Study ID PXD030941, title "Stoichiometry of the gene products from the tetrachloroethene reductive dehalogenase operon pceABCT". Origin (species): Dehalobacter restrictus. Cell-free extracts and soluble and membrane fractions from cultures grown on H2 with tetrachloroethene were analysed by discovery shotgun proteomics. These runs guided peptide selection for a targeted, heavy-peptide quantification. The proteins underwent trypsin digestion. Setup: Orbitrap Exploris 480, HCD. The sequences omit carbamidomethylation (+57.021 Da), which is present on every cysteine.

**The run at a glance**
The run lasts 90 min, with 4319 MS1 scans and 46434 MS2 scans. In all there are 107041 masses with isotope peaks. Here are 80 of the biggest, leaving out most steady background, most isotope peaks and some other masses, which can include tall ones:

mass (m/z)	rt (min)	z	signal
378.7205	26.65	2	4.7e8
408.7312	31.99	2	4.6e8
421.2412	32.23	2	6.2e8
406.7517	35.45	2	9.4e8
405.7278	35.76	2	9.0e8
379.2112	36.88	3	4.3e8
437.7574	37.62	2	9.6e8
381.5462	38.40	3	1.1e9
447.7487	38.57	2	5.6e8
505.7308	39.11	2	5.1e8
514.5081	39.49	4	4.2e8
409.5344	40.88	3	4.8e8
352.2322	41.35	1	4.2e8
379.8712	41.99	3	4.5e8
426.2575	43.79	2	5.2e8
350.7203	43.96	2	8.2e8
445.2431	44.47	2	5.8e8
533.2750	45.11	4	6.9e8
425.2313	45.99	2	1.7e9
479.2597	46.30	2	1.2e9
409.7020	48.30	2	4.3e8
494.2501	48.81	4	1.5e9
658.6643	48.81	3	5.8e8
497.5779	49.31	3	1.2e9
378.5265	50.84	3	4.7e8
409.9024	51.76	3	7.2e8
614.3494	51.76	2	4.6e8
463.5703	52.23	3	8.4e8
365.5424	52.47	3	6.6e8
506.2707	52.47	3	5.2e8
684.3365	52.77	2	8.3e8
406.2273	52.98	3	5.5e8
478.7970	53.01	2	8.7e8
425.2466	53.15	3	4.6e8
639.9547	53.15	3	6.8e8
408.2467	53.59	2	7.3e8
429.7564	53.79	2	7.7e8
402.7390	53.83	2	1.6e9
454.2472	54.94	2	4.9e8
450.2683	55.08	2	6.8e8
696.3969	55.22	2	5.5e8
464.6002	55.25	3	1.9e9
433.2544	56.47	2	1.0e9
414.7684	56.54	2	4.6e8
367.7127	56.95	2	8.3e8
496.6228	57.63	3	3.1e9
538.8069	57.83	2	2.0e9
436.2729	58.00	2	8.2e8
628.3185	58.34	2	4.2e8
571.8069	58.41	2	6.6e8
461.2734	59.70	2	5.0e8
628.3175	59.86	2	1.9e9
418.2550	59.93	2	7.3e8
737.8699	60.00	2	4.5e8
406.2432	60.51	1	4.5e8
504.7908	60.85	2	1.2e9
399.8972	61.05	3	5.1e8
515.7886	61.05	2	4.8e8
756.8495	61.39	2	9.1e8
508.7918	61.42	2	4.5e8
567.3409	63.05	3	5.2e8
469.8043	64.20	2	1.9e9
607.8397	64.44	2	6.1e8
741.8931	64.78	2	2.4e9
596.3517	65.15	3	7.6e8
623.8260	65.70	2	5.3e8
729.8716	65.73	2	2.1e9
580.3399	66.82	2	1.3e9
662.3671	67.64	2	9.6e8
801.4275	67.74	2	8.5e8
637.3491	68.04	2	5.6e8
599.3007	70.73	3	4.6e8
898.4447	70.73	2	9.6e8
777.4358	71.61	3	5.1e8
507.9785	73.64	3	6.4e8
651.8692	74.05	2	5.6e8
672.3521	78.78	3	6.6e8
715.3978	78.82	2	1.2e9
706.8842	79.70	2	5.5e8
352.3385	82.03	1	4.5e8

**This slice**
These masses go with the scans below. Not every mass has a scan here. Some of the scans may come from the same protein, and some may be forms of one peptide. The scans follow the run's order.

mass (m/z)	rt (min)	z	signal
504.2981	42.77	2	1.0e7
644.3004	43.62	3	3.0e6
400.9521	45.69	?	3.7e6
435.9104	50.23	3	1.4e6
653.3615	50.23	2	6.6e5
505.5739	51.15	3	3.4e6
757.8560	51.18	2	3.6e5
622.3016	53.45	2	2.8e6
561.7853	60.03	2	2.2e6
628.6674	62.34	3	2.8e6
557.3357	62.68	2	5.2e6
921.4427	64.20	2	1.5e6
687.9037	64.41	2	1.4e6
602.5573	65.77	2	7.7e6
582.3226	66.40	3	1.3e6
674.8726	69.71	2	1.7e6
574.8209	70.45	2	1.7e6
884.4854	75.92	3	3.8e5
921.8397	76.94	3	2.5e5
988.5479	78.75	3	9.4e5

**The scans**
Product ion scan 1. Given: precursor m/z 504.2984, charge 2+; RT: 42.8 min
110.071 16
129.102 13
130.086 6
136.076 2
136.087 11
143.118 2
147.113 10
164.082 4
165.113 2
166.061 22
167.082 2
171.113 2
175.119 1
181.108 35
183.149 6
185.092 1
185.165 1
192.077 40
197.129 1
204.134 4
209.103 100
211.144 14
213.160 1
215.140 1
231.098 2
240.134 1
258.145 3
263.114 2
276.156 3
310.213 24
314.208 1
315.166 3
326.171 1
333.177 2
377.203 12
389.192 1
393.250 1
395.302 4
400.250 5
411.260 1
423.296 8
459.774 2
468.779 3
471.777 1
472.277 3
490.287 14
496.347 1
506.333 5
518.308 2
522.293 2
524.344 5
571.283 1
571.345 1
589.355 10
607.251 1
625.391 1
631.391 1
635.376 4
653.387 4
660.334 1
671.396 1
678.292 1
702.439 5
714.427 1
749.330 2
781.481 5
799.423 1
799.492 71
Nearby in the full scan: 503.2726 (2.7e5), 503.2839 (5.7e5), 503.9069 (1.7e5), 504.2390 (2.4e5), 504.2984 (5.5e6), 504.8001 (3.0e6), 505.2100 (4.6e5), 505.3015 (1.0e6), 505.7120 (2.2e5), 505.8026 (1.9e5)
Fragment annotation: 147.113 y1, 276.156 y2, 377.203 y3, 490.287 y4, 589.355 y5, 702.439 y6, 799.492 y7, 400.250 y7 2+, 468.779 y8 2+, 209.103 b2, 518.308 b5, 631.391 b6, 129.102 y1-H2O, 130.086 y1-NH3, 258.145 y2-H2O, 472.277 y4-H2O, 571.345 y5-H2O, 781.481 y7-H2O, 459.774 y8-H2O 2+, 714.427 b7-H2O, 181.108 a2, 183.149 internal PL-CO, 185.165 internal LV-CO, 197.129 internal LT-H2O, 211.144 internal PL, 213.160 internal LV, 215.140 internal LT, 231.098 internal TE, 310.213 internal PLV, 314.208 internal VLT, 423.296 internal PLVL, 524.344 internal PLVLT, 653.387 internal PLVLTE, 110.071 Imm-H
Top hit: AHPLVLTEK
Match probability: 99%
From: Arginine biosynthesis bifunctional protein ArgJ (argJ, A0A857DGR3)

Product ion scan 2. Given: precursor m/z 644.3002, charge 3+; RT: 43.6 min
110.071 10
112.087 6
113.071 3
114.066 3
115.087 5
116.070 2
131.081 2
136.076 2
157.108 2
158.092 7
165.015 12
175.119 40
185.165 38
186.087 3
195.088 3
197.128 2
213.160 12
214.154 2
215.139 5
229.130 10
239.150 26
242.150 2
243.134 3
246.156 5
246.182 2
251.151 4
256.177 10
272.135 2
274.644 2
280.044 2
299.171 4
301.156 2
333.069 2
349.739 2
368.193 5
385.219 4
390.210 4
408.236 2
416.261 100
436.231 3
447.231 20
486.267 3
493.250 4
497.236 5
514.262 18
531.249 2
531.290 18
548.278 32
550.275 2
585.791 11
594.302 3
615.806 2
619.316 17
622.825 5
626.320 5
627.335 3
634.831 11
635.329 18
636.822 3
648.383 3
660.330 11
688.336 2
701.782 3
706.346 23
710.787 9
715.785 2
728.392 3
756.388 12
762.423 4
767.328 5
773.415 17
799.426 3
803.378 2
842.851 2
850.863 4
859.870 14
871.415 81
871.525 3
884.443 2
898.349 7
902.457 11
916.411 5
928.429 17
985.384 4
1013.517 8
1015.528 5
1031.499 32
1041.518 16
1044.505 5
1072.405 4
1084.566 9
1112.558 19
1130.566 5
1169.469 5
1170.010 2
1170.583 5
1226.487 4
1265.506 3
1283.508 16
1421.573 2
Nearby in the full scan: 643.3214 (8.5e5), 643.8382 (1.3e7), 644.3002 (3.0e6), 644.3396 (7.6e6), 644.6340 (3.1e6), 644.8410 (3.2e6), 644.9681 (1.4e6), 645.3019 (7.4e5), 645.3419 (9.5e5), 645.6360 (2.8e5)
Fragment annotation: -
Top hit: not identified
Part of the spectrum fits: VREELEDGIAR (2+), giving 175.119 y1, 246.156 y2, 256.177 b2, 385.219 b3, 416.261 y4, 514.262 b4, 531.290 y5, 660.330 y6, 756.388 b6, 773.415 y7, 871.415 b7, 902.457 y8, 1031.499 y9, 1041.518 b9, 1112.558 b10

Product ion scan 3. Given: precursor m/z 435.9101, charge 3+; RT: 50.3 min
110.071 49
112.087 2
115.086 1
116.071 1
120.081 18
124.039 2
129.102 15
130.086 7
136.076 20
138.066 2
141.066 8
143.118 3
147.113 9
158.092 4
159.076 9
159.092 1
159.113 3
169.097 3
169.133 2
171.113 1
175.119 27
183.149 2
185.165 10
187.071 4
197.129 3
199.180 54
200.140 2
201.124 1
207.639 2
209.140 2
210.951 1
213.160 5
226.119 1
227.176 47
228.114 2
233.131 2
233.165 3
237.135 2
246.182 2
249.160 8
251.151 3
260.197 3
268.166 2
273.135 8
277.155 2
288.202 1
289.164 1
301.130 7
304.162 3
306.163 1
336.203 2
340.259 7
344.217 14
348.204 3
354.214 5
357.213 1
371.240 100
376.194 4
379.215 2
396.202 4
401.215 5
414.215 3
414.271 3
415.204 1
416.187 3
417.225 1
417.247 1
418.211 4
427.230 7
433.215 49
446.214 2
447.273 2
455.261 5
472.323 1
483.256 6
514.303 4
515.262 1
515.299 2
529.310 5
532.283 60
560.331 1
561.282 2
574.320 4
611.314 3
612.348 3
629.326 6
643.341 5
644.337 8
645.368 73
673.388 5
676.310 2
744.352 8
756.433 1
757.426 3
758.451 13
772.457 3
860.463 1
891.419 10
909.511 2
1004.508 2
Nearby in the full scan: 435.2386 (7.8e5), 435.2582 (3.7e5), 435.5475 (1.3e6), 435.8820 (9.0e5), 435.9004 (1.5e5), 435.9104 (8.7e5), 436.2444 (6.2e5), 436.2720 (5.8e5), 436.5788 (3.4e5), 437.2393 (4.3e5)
Fragment annotation: 147.113 y1, 260.197 y2, 574.320 y5, 673.388 y6, 772.457 y7, 909.511 y8, 455.261 y8 2+, 560.331 y10 2+, 187.071 b2, 129.102 y1-H2O, 130.086 y1-NH3, 357.213 y3-NH3, 159.076 a2, 110.071 Imm-H
Top hit: GEPLHVVAENIK
Match probability: 90%
From: UPF0210 protein GQ588_01910 (GQ588_01910, A0A857DFM0)

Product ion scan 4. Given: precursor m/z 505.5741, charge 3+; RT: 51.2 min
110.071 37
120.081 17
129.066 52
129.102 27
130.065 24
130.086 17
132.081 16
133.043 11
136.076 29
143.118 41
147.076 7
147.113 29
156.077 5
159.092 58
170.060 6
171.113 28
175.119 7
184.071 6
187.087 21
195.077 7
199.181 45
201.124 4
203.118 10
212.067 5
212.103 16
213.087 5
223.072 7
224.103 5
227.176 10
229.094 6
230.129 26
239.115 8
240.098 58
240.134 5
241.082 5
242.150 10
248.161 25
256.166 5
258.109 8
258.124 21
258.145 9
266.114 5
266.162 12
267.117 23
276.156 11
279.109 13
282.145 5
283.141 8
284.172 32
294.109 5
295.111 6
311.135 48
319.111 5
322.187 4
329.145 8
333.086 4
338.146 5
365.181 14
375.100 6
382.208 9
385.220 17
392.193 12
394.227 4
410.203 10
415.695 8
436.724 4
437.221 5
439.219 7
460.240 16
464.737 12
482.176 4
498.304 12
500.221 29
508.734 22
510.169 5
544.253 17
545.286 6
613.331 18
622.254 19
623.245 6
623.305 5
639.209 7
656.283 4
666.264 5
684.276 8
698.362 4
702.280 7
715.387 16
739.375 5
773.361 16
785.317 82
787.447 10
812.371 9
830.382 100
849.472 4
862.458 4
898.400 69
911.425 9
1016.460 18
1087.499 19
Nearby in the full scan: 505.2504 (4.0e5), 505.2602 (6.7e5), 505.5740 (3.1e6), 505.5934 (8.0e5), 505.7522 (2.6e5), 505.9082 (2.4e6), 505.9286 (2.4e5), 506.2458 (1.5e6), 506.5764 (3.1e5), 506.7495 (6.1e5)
Fragment annotation: 147.113 y1, 284.172 y2, 385.220 y3, 498.304 y4, 613.331 y5, 773.361 y6, 830.382 y7, 415.695 y7 2+, 1016.460 y8, 508.734 y8 2+, 1087.499 y9, 544.253 y9 2+, 258.109 b2, 329.145 b3, 129.102 y1-H2O, 130.086 y1-NH3, 266.162 y2-H2O, 812.371 y7-H2O, 500.221 y8-NH3 2+, 240.098 b2-H2O, 241.082 b2-NH3, 311.135 b3-H2O, 410.203 b4-H2O, 242.150 internal AVA, 333.086 internal GCD, 110.071 Imm-H, 133.043 Imm-C(cam), 159.092 Imm-W
Top hit: EQAVAWGCDLTHK
Match probability: 99%
From: Arginine biosynthesis bifunctional protein ArgJ (argJ, A0A857DGR3)

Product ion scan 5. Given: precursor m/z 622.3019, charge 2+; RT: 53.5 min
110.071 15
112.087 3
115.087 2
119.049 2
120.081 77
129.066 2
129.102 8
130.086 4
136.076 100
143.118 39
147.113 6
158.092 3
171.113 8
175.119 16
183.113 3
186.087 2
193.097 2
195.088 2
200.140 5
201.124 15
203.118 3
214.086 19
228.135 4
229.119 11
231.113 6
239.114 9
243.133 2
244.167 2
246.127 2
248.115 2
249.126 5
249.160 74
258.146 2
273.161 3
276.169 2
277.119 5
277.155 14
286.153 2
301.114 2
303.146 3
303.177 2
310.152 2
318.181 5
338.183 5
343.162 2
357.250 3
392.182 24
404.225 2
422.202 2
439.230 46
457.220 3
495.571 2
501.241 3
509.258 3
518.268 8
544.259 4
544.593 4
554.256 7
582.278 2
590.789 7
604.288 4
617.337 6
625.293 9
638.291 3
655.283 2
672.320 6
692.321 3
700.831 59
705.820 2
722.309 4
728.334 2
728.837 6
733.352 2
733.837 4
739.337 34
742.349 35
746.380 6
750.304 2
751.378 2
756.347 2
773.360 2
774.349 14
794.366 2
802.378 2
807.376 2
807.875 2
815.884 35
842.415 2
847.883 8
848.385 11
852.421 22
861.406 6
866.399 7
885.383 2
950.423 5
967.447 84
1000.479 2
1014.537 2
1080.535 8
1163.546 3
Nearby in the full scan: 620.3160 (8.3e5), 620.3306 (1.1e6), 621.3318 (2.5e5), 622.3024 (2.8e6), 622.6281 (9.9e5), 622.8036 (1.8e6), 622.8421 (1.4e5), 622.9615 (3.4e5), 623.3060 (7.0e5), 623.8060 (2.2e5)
Fragment annotation: 276.169 y2, 439.230 y3, 554.256 y4, 625.293 y5, 739.337 y6, 852.421 y7, 967.447 y8, 1080.535 y9, 277.155 b2, 392.182 b3, 422.202 y3-NH3, 722.309 y6-NH3, 950.423 b8-H2O, 249.160 a2, 158.092 internal NA-CO, 186.087 internal NA, 200.140 internal IN-CO, 201.124 internal ID-CO, 228.135 internal IN, 229.119 internal ID, 301.114 internal NAD, 343.162 internal DIN, 112.087 Imm-R-NH3, 136.076 Imm-Y
Top hit: YIDINADYRT
Match probability: 99%
From: Arginine biosynthesis bifunctional protein ArgJ (argJ, A0A857DGR3)
Further peaks fit a co-eluting peptide: GLFM[+15.9949]GYYRDEVNTQR (3+), giving 171.113 b2, 175.119 y1, 303.177 y2, 318.181 b3, 404.225 y3, 518.268 y4, 617.337 y5, 746.380 y6, 861.406 y7

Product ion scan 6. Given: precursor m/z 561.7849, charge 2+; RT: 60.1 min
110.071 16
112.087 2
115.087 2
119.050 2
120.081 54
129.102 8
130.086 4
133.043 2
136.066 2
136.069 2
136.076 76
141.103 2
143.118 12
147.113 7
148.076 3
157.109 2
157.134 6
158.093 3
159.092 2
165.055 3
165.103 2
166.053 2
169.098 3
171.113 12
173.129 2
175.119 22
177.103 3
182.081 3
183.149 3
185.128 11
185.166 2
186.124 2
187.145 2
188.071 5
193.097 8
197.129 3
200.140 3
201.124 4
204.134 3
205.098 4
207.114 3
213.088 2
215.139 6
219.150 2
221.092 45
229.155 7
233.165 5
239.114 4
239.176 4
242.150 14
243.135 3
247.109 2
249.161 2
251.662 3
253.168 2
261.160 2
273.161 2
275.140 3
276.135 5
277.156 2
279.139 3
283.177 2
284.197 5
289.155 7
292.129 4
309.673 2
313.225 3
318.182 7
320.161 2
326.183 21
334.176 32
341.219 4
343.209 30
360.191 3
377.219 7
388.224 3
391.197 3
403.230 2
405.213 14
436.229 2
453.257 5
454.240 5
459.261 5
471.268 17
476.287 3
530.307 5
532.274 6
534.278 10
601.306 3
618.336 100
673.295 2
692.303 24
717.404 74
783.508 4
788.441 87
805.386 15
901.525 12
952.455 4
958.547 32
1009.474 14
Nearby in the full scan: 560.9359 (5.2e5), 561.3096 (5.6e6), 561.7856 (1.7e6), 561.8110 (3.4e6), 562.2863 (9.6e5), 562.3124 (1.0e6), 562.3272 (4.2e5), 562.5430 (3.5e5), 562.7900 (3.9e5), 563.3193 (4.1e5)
Fragment annotation: 175.119 y1, 403.230 y3, 532.274 y4, 692.303 y5, 805.386 y6, 952.455 y7, 1009.474 y8, 171.113 b2, 318.182 b3, 157.109 y1-H2O, 158.093 y1-NH3, 143.118 a2, 112.087 Imm-R-NH3, 120.081 Imm-F, 133.043 Imm-C(cam)
Top hit: LGFLCEVER
Match probability: 99%
From: NAD kinase (nadK, A0A857DIR9)
Further peaks fit a co-eluting peptide: YGLAVFQPAR (2+), giving 221.092 b2, 334.176 b3, 343.209 y3, 405.213 b4, 471.268 y4, 618.336 y5, 717.404 y6, 788.441 y7, 901.525 y8, 958.547 y9

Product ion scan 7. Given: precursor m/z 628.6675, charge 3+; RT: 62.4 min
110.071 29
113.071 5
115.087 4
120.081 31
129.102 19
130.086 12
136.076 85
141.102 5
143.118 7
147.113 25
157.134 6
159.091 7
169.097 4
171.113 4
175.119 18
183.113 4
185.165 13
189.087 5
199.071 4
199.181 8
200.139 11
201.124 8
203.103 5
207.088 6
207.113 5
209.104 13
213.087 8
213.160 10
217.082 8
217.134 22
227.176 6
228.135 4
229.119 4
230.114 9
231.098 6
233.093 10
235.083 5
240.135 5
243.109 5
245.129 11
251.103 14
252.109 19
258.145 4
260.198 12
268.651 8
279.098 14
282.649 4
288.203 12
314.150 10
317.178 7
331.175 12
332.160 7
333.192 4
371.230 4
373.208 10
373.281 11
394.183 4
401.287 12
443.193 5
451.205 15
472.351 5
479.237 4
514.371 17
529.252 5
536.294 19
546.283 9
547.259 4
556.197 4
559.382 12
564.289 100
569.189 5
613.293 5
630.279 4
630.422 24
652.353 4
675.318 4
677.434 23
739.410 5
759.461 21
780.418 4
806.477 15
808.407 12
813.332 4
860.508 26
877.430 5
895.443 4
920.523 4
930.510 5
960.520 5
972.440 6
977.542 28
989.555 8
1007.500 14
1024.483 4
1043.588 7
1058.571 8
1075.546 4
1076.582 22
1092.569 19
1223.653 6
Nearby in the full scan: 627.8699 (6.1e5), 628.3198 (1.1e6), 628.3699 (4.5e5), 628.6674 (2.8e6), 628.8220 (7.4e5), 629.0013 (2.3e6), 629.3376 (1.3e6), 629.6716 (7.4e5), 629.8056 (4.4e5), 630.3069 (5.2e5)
Fragment annotation: 147.113 y1, 260.198 y2, 373.281 y3, 472.351 y4, 559.382 y5, 630.422 y6, 759.461 y7, 860.508 y8, 989.555 y9, 1076.582 y10, 1223.653 y11, 209.104 b2, 394.183 b4, 451.205 b5, 564.289 b6, 282.649 b6 2+, 331.175 b7 2+, 808.407 b8, 895.443 b9, 1024.483 b10, 129.102 y1-H2O, 130.086 y1-NH3, 371.230 y7-H2O 2+, 1058.571 y10-H2O, 546.283 b6-H2O, 547.259 b6-NH3, 877.430 b9-H2O, 536.294 a6, 780.418 a8, 240.135 internal ASV-H2O, 243.109 internal GQG, 258.145 internal ASV, 314.150 internal PFS-H2O, 332.160 internal PFS, 110.071 Imm-H, 120.081 Imm-F
Top hit: AHGQGLPFSETEASVLLK
Match probability: 99%
From: Arginine biosynthesis bifunctional protein ArgJ (argJ, A0A857DGR3)

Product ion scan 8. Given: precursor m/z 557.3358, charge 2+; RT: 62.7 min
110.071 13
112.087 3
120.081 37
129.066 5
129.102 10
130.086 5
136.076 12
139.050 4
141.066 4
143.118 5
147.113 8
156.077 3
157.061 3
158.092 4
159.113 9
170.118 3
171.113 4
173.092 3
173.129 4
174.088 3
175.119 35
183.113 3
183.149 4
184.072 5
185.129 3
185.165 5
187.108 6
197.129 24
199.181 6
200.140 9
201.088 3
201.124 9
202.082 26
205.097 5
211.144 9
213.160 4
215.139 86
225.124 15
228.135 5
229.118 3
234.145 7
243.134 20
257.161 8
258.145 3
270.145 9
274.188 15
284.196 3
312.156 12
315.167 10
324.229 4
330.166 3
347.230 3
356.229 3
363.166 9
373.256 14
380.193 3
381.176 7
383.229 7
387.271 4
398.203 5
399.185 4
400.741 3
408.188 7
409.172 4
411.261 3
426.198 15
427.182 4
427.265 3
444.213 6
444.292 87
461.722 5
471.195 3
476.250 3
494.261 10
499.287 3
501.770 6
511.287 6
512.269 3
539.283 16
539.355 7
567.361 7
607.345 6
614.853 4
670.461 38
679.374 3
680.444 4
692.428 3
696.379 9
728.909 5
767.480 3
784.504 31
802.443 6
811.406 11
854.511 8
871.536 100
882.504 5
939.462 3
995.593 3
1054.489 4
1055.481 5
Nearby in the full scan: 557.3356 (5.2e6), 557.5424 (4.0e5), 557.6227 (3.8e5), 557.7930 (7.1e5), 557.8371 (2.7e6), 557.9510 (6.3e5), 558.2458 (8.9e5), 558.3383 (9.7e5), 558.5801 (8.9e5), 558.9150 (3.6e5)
Fragment annotation: 175.119 y1, 274.188 y2, 373.256 y3, 444.292 y4, 670.461 y6, 784.504 y7, 871.536 y8, 243.134 b2, 330.166 b3, 444.213 b4, 158.092 y1-NH3, 257.161 y2-NH3, 356.229 y3-NH3, 427.265 y4-NH3, 767.480 y7-NH3, 854.511 y8-NH3, 225.124 b2-H2O, 312.156 b3-H2O, 426.198 b4-H2O, 427.182 b4-NH3, 539.283 b5-H2O, 215.139 a2, 143.118 internal AV-CO, 171.113 internal AV, 173.129 internal LS-CO, 174.088 internal SN-CO, 183.113 internal LS-H2O, 184.072 internal SN-H2O, 185.129 internal IA, 200.140 internal NI-CO, 201.124 internal LS, 202.082 internal SN, 228.135 internal NI, 284.196 internal IAV, 315.167 internal LSN, 112.087 Imm-R-NH3
Top hit: ELSNIIAVVR
Match probability: 99%
From: Phosphodiester glycosidase domain-containing protein (GQ588_03620, A0A857DEU5)

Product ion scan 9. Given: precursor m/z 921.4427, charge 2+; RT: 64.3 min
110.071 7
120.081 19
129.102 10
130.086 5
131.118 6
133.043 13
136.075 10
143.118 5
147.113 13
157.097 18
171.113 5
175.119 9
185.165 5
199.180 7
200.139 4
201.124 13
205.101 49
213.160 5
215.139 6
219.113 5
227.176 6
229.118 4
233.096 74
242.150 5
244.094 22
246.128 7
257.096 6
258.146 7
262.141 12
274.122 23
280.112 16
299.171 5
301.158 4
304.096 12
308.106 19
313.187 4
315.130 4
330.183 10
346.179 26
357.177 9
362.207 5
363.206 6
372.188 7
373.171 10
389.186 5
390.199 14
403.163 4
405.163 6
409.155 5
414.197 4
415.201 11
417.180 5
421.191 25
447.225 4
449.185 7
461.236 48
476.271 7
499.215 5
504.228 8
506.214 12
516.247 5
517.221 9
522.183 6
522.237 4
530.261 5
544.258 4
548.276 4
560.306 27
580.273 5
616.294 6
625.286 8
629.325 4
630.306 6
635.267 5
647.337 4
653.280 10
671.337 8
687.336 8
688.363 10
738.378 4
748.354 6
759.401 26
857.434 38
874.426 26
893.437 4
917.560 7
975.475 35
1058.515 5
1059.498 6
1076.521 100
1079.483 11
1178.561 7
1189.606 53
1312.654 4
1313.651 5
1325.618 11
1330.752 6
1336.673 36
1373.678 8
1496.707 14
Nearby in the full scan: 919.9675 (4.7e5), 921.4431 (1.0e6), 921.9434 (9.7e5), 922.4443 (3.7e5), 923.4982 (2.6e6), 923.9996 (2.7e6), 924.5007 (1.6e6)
Fragment annotation: 147.113 y1, 262.141 y2, 390.199 y3, 461.236 y4, 560.306 y5, 688.363 y6, 759.401 y7, 874.426 y8, 975.475 y9, 1076.521 y10, 1189.606 y11, 1336.673 y12, 1496.707 y13, 233.096 b2, 346.179 b3, 506.214 b4, 653.280 b5, 129.102 y1-H2O, 130.086 y1-NH3, 372.188 y3-H2O, 373.171 y3-NH3, 671.337 y6-NH3, 1058.515 y10-H2O, 1059.498 y10-NH3, 635.267 b5-H2O, 748.354 b6-H2O, 205.101 a2, 625.286 a5, 143.118 internal VA-CO, 171.113 internal VA, 215.139 internal IT, 244.094 internal QD, 246.128 internal LC-CO, 274.122 internal LC, 280.112 internal CF-CO, 299.171 internal AQV, 308.106 internal CF, 315.130 internal DAQ, 362.207 internal FIT, 405.163 internal MLC, 414.197 internal DAQV, 421.191 internal LCF, 522.237 internal CFIT, 120.081 Imm-F, 133.043 Imm-C(cam)
Top hit: TMLCFITTDAQVAQDK
Match probability: 99%
From: Arginine biosynthesis bifunctional protein ArgJ (argJ, A0A857DGR3)

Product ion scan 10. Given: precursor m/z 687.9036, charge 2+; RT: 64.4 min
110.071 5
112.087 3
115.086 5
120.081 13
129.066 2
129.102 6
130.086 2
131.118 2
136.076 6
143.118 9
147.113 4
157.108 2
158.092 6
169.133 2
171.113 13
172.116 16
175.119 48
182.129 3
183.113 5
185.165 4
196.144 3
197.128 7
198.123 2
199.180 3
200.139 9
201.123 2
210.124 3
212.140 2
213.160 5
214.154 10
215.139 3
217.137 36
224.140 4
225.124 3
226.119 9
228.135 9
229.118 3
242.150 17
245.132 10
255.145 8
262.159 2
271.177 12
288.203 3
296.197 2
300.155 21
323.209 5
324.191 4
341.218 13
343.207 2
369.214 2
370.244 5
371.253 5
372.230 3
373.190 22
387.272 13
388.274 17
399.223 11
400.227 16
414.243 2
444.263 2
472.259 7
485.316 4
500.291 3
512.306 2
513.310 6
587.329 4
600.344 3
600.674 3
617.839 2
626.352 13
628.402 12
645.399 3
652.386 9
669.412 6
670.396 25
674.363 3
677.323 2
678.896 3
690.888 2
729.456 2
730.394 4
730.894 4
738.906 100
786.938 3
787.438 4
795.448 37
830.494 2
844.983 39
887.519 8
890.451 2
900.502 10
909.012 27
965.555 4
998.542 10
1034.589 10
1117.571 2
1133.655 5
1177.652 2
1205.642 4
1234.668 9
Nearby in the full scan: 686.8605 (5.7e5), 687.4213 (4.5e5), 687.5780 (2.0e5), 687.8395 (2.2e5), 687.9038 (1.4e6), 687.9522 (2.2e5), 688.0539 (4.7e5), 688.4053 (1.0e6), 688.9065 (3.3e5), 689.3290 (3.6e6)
Fragment annotation: 147.113 y1, 628.402 y6, 729.456 y7, 830.494 y8, 887.519 y9, 444.263 y9 2+, 1034.589 y10, 1133.655 y11, 242.150 b2, 341.218 b3, 129.102 y1-H2O, 130.086 y1-NH3, 224.140 b2-H2O, 225.124 b2-NH3, 323.209 b3-H2O, 324.191 b3-NH3, 214.154 a2, 678.896 p-H2O 2+, 120.081 Imm-F
Top hit: QLVFGTTPGLTIK
Match probability: 90%
From: Phosphodiester glycosidase domain-containing protein (GQ588_03620, A0A857DEU5)
Further peaks fit a co-eluting peptide: MLQVLPQPRPNLSPFAPR (3+), giving 175.119 y1, 245.132 b2, 343.207 y3, 373.190 b3, 472.259 b4, 587.329 y5, 674.363 y6, 998.542 y9

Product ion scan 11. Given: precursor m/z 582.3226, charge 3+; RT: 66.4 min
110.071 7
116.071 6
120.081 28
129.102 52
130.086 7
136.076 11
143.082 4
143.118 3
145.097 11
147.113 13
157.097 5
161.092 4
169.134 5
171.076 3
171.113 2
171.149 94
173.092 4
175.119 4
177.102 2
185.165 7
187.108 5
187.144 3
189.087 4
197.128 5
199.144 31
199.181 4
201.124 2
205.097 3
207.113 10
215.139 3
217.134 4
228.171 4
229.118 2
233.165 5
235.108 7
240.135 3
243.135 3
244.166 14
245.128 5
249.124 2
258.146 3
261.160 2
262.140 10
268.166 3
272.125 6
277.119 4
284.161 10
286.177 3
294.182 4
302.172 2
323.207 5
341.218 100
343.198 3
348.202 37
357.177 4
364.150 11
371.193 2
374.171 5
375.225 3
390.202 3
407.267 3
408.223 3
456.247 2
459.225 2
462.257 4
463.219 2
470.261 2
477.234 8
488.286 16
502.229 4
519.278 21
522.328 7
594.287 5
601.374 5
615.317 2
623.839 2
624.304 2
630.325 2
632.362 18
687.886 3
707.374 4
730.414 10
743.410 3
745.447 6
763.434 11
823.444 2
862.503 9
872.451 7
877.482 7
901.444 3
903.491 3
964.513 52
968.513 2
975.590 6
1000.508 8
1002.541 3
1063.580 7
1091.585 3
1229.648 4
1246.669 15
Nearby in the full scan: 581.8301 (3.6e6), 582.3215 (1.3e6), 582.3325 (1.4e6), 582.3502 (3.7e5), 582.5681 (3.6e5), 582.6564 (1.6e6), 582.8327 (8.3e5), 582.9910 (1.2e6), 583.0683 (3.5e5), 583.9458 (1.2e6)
Fragment annotation: 147.113 y1, 262.140 y2, 375.225 y3, 462.257 y4, 519.278 y5, 632.362 y6, 745.447 y7, 1002.541 y9, 1246.669 y11, 623.839 y11 2+, 687.886 y12 2+, 823.444 y15 2+, 157.097 b2, 272.125 b3, 371.193 b4, 743.410 b7, 872.451 b8, 1000.508 b9, 130.086 y1-NH3, 1229.648 y11-NH3, 129.102 a2, 343.198 a4, 240.135 internal IGS-H2O, 258.146 internal IGS, 374.171 internal PFE, 502.229 internal PFEQ, 615.317 internal PFEQI, 120.081 Imm-F
Top hit: VGDVKPFEQIIGSIDK
Match probability: 99%
From: Phosphodiester glycosidase domain-containing protein (GQ588_03620, A0A857DEU5)
Further peaks fit a co-eluting peptide: VVSFEIFPPK (2+), giving 199.144 b2, 244.166 y2, 286.177 b3, 341.218 y3, 488.286 y4, 601.374 y5, 730.414 y6, 877.482 y7, 964.513 y8, 1063.580 y9

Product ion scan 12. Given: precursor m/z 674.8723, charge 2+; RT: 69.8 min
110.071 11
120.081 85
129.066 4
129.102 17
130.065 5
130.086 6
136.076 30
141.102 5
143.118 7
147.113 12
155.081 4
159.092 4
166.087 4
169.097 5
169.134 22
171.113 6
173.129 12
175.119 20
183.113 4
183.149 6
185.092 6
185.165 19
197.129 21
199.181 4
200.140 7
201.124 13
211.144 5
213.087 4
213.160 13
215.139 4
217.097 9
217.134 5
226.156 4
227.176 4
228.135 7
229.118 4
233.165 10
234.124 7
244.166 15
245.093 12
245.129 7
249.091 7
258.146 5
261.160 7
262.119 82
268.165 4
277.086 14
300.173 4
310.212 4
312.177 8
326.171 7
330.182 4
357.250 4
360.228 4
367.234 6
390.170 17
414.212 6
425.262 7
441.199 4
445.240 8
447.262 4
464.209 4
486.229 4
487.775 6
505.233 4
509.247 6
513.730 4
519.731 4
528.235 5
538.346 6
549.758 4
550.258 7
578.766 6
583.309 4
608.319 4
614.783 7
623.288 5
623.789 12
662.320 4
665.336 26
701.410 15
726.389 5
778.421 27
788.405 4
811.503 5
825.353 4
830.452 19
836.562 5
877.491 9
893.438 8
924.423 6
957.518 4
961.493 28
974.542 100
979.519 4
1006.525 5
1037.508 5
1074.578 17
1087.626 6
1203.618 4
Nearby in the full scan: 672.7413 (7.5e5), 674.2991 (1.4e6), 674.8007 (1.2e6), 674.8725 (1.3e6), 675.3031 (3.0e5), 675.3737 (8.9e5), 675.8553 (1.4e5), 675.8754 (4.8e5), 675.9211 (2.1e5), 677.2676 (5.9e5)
Fragment annotation: 175.119 y1, 509.247 y4, 608.319 y5, 665.336 y6, 778.421 y7, 877.491 y8, 974.542 y9, 487.775 y9 2+, 1087.626 y10, 262.119 b2, 957.518 y9-NH3, 245.093 b2-NH3, 234.124 a2, 143.118 internal LG-CO, 169.134 internal PV-CO, 171.113 internal LG, 183.149 internal IP-CO, 185.165 internal VL-CO, 197.129 internal PV, 200.140 internal NI-CO, 211.144 internal IP, 213.160 internal VL, 228.135 internal NI, 310.212 internal IPV, 367.234 internal PVLG, 120.081 Imm-F, 136.076 Imm-Y
Top hit: FNIPVLGVNYGR
Match probability: 99%
From: NAD kinase (nadK, A0A857DIR9)

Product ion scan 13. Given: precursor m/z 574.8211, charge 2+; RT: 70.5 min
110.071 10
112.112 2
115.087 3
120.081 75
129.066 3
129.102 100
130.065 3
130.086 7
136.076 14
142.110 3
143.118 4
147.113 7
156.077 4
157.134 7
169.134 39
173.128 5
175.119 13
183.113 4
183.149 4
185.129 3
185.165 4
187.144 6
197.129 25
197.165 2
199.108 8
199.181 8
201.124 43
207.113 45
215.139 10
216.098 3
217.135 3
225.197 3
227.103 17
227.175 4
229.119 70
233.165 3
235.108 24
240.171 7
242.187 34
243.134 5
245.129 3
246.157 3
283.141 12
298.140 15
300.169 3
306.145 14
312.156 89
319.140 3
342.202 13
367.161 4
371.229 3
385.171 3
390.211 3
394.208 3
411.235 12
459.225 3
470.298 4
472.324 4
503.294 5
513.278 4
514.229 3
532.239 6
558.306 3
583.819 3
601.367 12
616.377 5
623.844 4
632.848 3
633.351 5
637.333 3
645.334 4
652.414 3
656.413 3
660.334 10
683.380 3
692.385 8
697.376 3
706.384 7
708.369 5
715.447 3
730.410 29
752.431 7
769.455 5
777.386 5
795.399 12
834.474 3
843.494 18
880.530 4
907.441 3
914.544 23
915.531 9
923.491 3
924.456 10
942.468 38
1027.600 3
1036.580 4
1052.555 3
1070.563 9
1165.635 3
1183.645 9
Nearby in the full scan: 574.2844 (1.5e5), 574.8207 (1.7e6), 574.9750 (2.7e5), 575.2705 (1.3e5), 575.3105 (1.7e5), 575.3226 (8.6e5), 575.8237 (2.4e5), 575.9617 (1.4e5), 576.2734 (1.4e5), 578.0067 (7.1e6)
Fragment annotation: 175.119 y1, 246.157 y2, 472.324 y4, 601.367 y5, 730.410 y6, 843.494 y7, 235.108 b2, 306.145 b3, 207.113 a2, 120.081 Imm-F
Top hit: SFAIEELLAR
Match probability: 99%
From: Stage 0 sporulation protein A homolog (GQ588_13750, A0A857DKZ3)

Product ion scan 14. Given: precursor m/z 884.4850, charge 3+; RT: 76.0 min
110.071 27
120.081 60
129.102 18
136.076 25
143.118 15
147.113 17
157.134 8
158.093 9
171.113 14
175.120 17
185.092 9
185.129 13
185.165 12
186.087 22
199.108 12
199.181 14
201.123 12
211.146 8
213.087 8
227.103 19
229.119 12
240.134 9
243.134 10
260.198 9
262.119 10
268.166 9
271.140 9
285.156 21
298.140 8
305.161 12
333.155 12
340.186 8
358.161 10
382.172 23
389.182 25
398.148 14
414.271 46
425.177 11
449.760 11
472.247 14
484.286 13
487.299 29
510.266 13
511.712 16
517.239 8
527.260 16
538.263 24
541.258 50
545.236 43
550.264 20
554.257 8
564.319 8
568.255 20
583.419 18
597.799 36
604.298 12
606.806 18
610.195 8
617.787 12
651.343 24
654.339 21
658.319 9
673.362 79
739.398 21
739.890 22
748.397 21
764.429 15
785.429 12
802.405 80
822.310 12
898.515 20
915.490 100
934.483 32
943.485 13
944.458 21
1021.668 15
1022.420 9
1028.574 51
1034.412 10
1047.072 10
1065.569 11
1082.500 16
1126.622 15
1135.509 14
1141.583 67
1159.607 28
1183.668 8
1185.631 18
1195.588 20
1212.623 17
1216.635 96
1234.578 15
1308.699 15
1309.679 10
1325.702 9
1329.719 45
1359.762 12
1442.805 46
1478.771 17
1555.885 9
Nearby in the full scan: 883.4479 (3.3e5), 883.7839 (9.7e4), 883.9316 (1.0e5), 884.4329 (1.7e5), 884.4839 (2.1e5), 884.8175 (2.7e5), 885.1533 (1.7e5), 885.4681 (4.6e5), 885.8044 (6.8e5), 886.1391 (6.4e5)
Fragment annotation: 175.120 y1, 604.298 y6, 943.485 y9, 472.247 y9 2+, 1141.583 y11, 1212.623 y12, 606.806 y12 2+, 1325.702 y13, 484.286 b4, 785.429 b7, 898.515 b8, 449.760 b8 2+, 1126.622 b10, 158.093 y1-NH3, 1195.588 y12-NH3, 597.799 y12-H2O 2+, 1308.699 y13-NH3, 654.339 y13-H2O 2+, 564.319 b5-NH3, 120.081 Imm-F
Top hit: RLDVPFGILDLSLAPTPEIGDSVAR
Match probability: 90%
From: UPF0210 protein GQ588_01910 (GQ588_01910, A0A857DFM0)
Further peaks fit a co-eluting peptide: AGGFIAETPIDIPIILK (2+), giving 147.113 y1, 186.087 b3, 260.198 y2, 333.155 b4, 583.419 y5, 1021.668 y9

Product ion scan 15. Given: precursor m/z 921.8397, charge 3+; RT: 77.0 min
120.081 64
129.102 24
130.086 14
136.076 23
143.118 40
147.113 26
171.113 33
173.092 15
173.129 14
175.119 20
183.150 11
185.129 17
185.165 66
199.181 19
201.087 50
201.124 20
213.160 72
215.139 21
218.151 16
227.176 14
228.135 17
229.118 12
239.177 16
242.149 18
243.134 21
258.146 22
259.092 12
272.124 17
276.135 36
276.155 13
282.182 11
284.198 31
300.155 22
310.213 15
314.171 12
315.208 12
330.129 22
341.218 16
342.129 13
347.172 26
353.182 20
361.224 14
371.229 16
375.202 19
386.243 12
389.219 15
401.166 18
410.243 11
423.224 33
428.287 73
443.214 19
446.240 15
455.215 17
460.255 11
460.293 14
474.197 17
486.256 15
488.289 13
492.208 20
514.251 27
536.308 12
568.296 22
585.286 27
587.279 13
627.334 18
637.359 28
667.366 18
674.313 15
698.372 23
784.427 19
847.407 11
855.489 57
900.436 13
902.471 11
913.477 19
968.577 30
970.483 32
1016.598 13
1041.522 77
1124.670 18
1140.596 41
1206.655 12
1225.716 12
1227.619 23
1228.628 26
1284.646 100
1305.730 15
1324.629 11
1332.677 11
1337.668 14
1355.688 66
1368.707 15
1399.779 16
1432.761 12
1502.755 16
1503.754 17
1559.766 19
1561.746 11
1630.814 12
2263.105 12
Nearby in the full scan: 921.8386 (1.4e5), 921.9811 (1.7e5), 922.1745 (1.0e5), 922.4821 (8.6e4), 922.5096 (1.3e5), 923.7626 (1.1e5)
Fragment annotation: 147.113 y1, 218.151 y2, 428.287 y4, 855.489 y8, 968.577 y9, 1124.670 y11, 1225.716 y12, 1399.779 y14, 201.087 b2, 330.129 b3, 443.214 b4, 514.251 b5, 627.334 b6, 698.372 b7, 129.102 y1-H2O, 130.086 y1-NH3, 201.124 y2-NH3, 173.092 a2, 486.256 a5, 258.146 internal TGV, 282.182 internal LAP, 314.171 internal ELA, 342.129 internal PED, 371.229 internal TGVI, 455.215 internal PEDI, 568.296 internal PEDIL, 667.366 internal PEDILV
Top hit: AEELALAPEDILVSSTGVIGQELPLAK
Match probability: 99%
From: Arginine biosynthesis bifunctional protein ArgJ (argJ, A0A857DGR3)

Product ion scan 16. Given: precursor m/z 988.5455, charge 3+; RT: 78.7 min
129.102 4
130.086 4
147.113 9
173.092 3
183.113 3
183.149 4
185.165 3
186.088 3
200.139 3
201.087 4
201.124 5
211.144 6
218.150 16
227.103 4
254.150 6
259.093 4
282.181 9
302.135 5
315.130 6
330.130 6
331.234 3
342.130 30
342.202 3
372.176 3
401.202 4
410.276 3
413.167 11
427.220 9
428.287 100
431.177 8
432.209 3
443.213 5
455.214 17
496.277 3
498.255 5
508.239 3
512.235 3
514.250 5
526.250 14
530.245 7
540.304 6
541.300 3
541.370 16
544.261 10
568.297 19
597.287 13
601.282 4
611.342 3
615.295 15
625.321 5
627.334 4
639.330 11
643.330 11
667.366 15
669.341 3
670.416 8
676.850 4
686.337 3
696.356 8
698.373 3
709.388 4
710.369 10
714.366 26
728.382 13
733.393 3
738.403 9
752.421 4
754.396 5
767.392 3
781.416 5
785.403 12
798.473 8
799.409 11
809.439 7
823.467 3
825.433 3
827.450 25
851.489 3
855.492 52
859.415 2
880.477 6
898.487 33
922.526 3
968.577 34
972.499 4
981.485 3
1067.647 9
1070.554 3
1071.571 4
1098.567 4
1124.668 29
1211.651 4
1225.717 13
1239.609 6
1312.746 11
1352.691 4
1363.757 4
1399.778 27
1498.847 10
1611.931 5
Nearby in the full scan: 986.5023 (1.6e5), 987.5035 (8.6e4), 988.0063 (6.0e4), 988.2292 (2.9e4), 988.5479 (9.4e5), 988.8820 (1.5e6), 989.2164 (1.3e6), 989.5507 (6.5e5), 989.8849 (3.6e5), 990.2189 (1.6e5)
Relative to scan 15, the neutral mass is about 200.12 Da heavier. Shared peaks include scan 15's y1, y2, y4, y8, y9, y11, y12 and y14. Moved by the same mass: scan 15's b2 to 401.202 (b4 here), b3 to 530.245 (b5 here), b4 to 643.330 (b6 here), b5 to 714.366 (b7 here), b6 to 827.450 (b8 here).
Fragment annotation: 147.113 y1, 218.150 y2, 331.234 y3, 428.287 y4, 541.370 y5, 670.416 y6, 798.473 y7, 855.492 y8, 968.577 y9, 1067.647 y10, 1124.668 y11, 1225.717 y12, 1312.746 y13, 1399.778 y14, 1498.847 y15, 1611.931 y16, 201.124 b2, 401.202 b4, 530.245 b5, 643.330 b6, 714.366 b7, 827.450 b8, 898.487 b9, 1239.609 b12, 1352.691 b13, 129.102 y1-H2O, 130.086 y1-NH3, 200.139 y2-H2O, 410.276 y4-H2O, 183.113 b2-H2O, 254.150 b3-H2O, 512.235 b5-H2O, 625.321 b6-H2O, 696.356 b7-H2O, 809.439 b8-H2O, 880.477 b9-H2O, 173.092 internal TA, 183.149 internal LP-CO, 186.088 internal GQ, 201.087 internal AE, 211.144 internal LP, 227.103 internal PE, 259.093 internal EE, 282.181 internal LAP, 302.135 internal TAE, 315.130 internal GQE, 330.130 internal AEE, 342.130 internal PED, 342.202 internal DIL, 372.176 internal EEL, 413.167 internal APED, 431.177 internal TAEE, 443.213 internal AEEL, 455.214 internal PEDI, 568.297 internal PEDIL, 667.366 internal PEDILV
Top hit: VTAEELALAPEDILVSSTGVIGQELPLAK
Match probability: 99%
From: Arginine biosynthesis bifunctional protein ArgJ (argJ, A0A857DGR3)

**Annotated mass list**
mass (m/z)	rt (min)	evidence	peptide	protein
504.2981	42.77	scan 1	AHPLVLTEK	argJ
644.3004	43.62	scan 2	no label	-
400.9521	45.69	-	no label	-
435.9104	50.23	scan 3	GEPLHVVAENIK	UPF0210 protein GQ588_01910 (A0A857DFM0)
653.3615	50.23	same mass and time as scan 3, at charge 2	GEPLHVVAENIK	UPF0210 protein GQ588_01910 (A0A857DFM0)
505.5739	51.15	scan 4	EQAVAWGCDLTHK	argJ
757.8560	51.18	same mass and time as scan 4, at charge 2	EQAVAWGCDLTHK	argJ
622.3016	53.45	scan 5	YIDINADYRT	argJ
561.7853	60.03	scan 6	LGFLCEVER	nadK
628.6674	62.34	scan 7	AHGQGLPFSETEASVLLK	argJ
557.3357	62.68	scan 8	ELSNIIAVVR	Phosphodiester glycosidase domain-containing protein (A0A857DEU5)
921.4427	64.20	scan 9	TMLCFITTDAQVAQDK	argJ
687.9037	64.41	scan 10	QLVFGTTPGLTIK	Phosphodiester glycosidase domain-containing protein (A0A857DEU5)
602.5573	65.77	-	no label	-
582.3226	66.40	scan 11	VGDVKPFEQIIGSIDK	Phosphodiester glycosidase domain-containing protein (A0A857DEU5)
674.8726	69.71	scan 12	FNIPVLGVNYGR	nadK
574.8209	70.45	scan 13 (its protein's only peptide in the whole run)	SFAIEELLAR	Stage 0 sporulation protein A homolog (A0A857DKZ3) (rests on one peptide)
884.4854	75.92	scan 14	RLDVPFGILDLSLAPTPEIGDSVAR	UPF0210 protein GQ588_01910 (A0A857DFM0)
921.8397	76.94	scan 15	AEELALAPEDILVSSTGVIGQELPLAK	argJ
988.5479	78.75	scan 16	VTAEELALAPEDILVSSTGVIGQELPLAK	argJ

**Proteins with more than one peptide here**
- Scans 1, 4, 5, 7, 9, 15 and 16: 7 peptides of Arginine biosynthesis bifunctional protein ArgJ (argJ, A0A857DGR3). These scans cover residues 60-68, 103-131, 205-220, 361-378 and 393-415 of its 415 residues.
- Scans 3 and 14: 2 peptides of UPF0210 protein GQ588_01910 (GQ588_01910, A0A857DFM0). These scans cover residues 233-244 and 264-288 of its 452 residues.
- Scans 6 and 12: 2 peptides of NAD kinase (nadK, A0A857DIR9). These scans cover residues 68-88 of its 272 residues.
- Scans 8, 10 and 11: 3 peptides of Phosphodiester glycosidase domain-containing protein (GQ588_03620, A0A857DEU5). These scans cover residues 39-54, 298-310 and 348-357 of its 646 residues.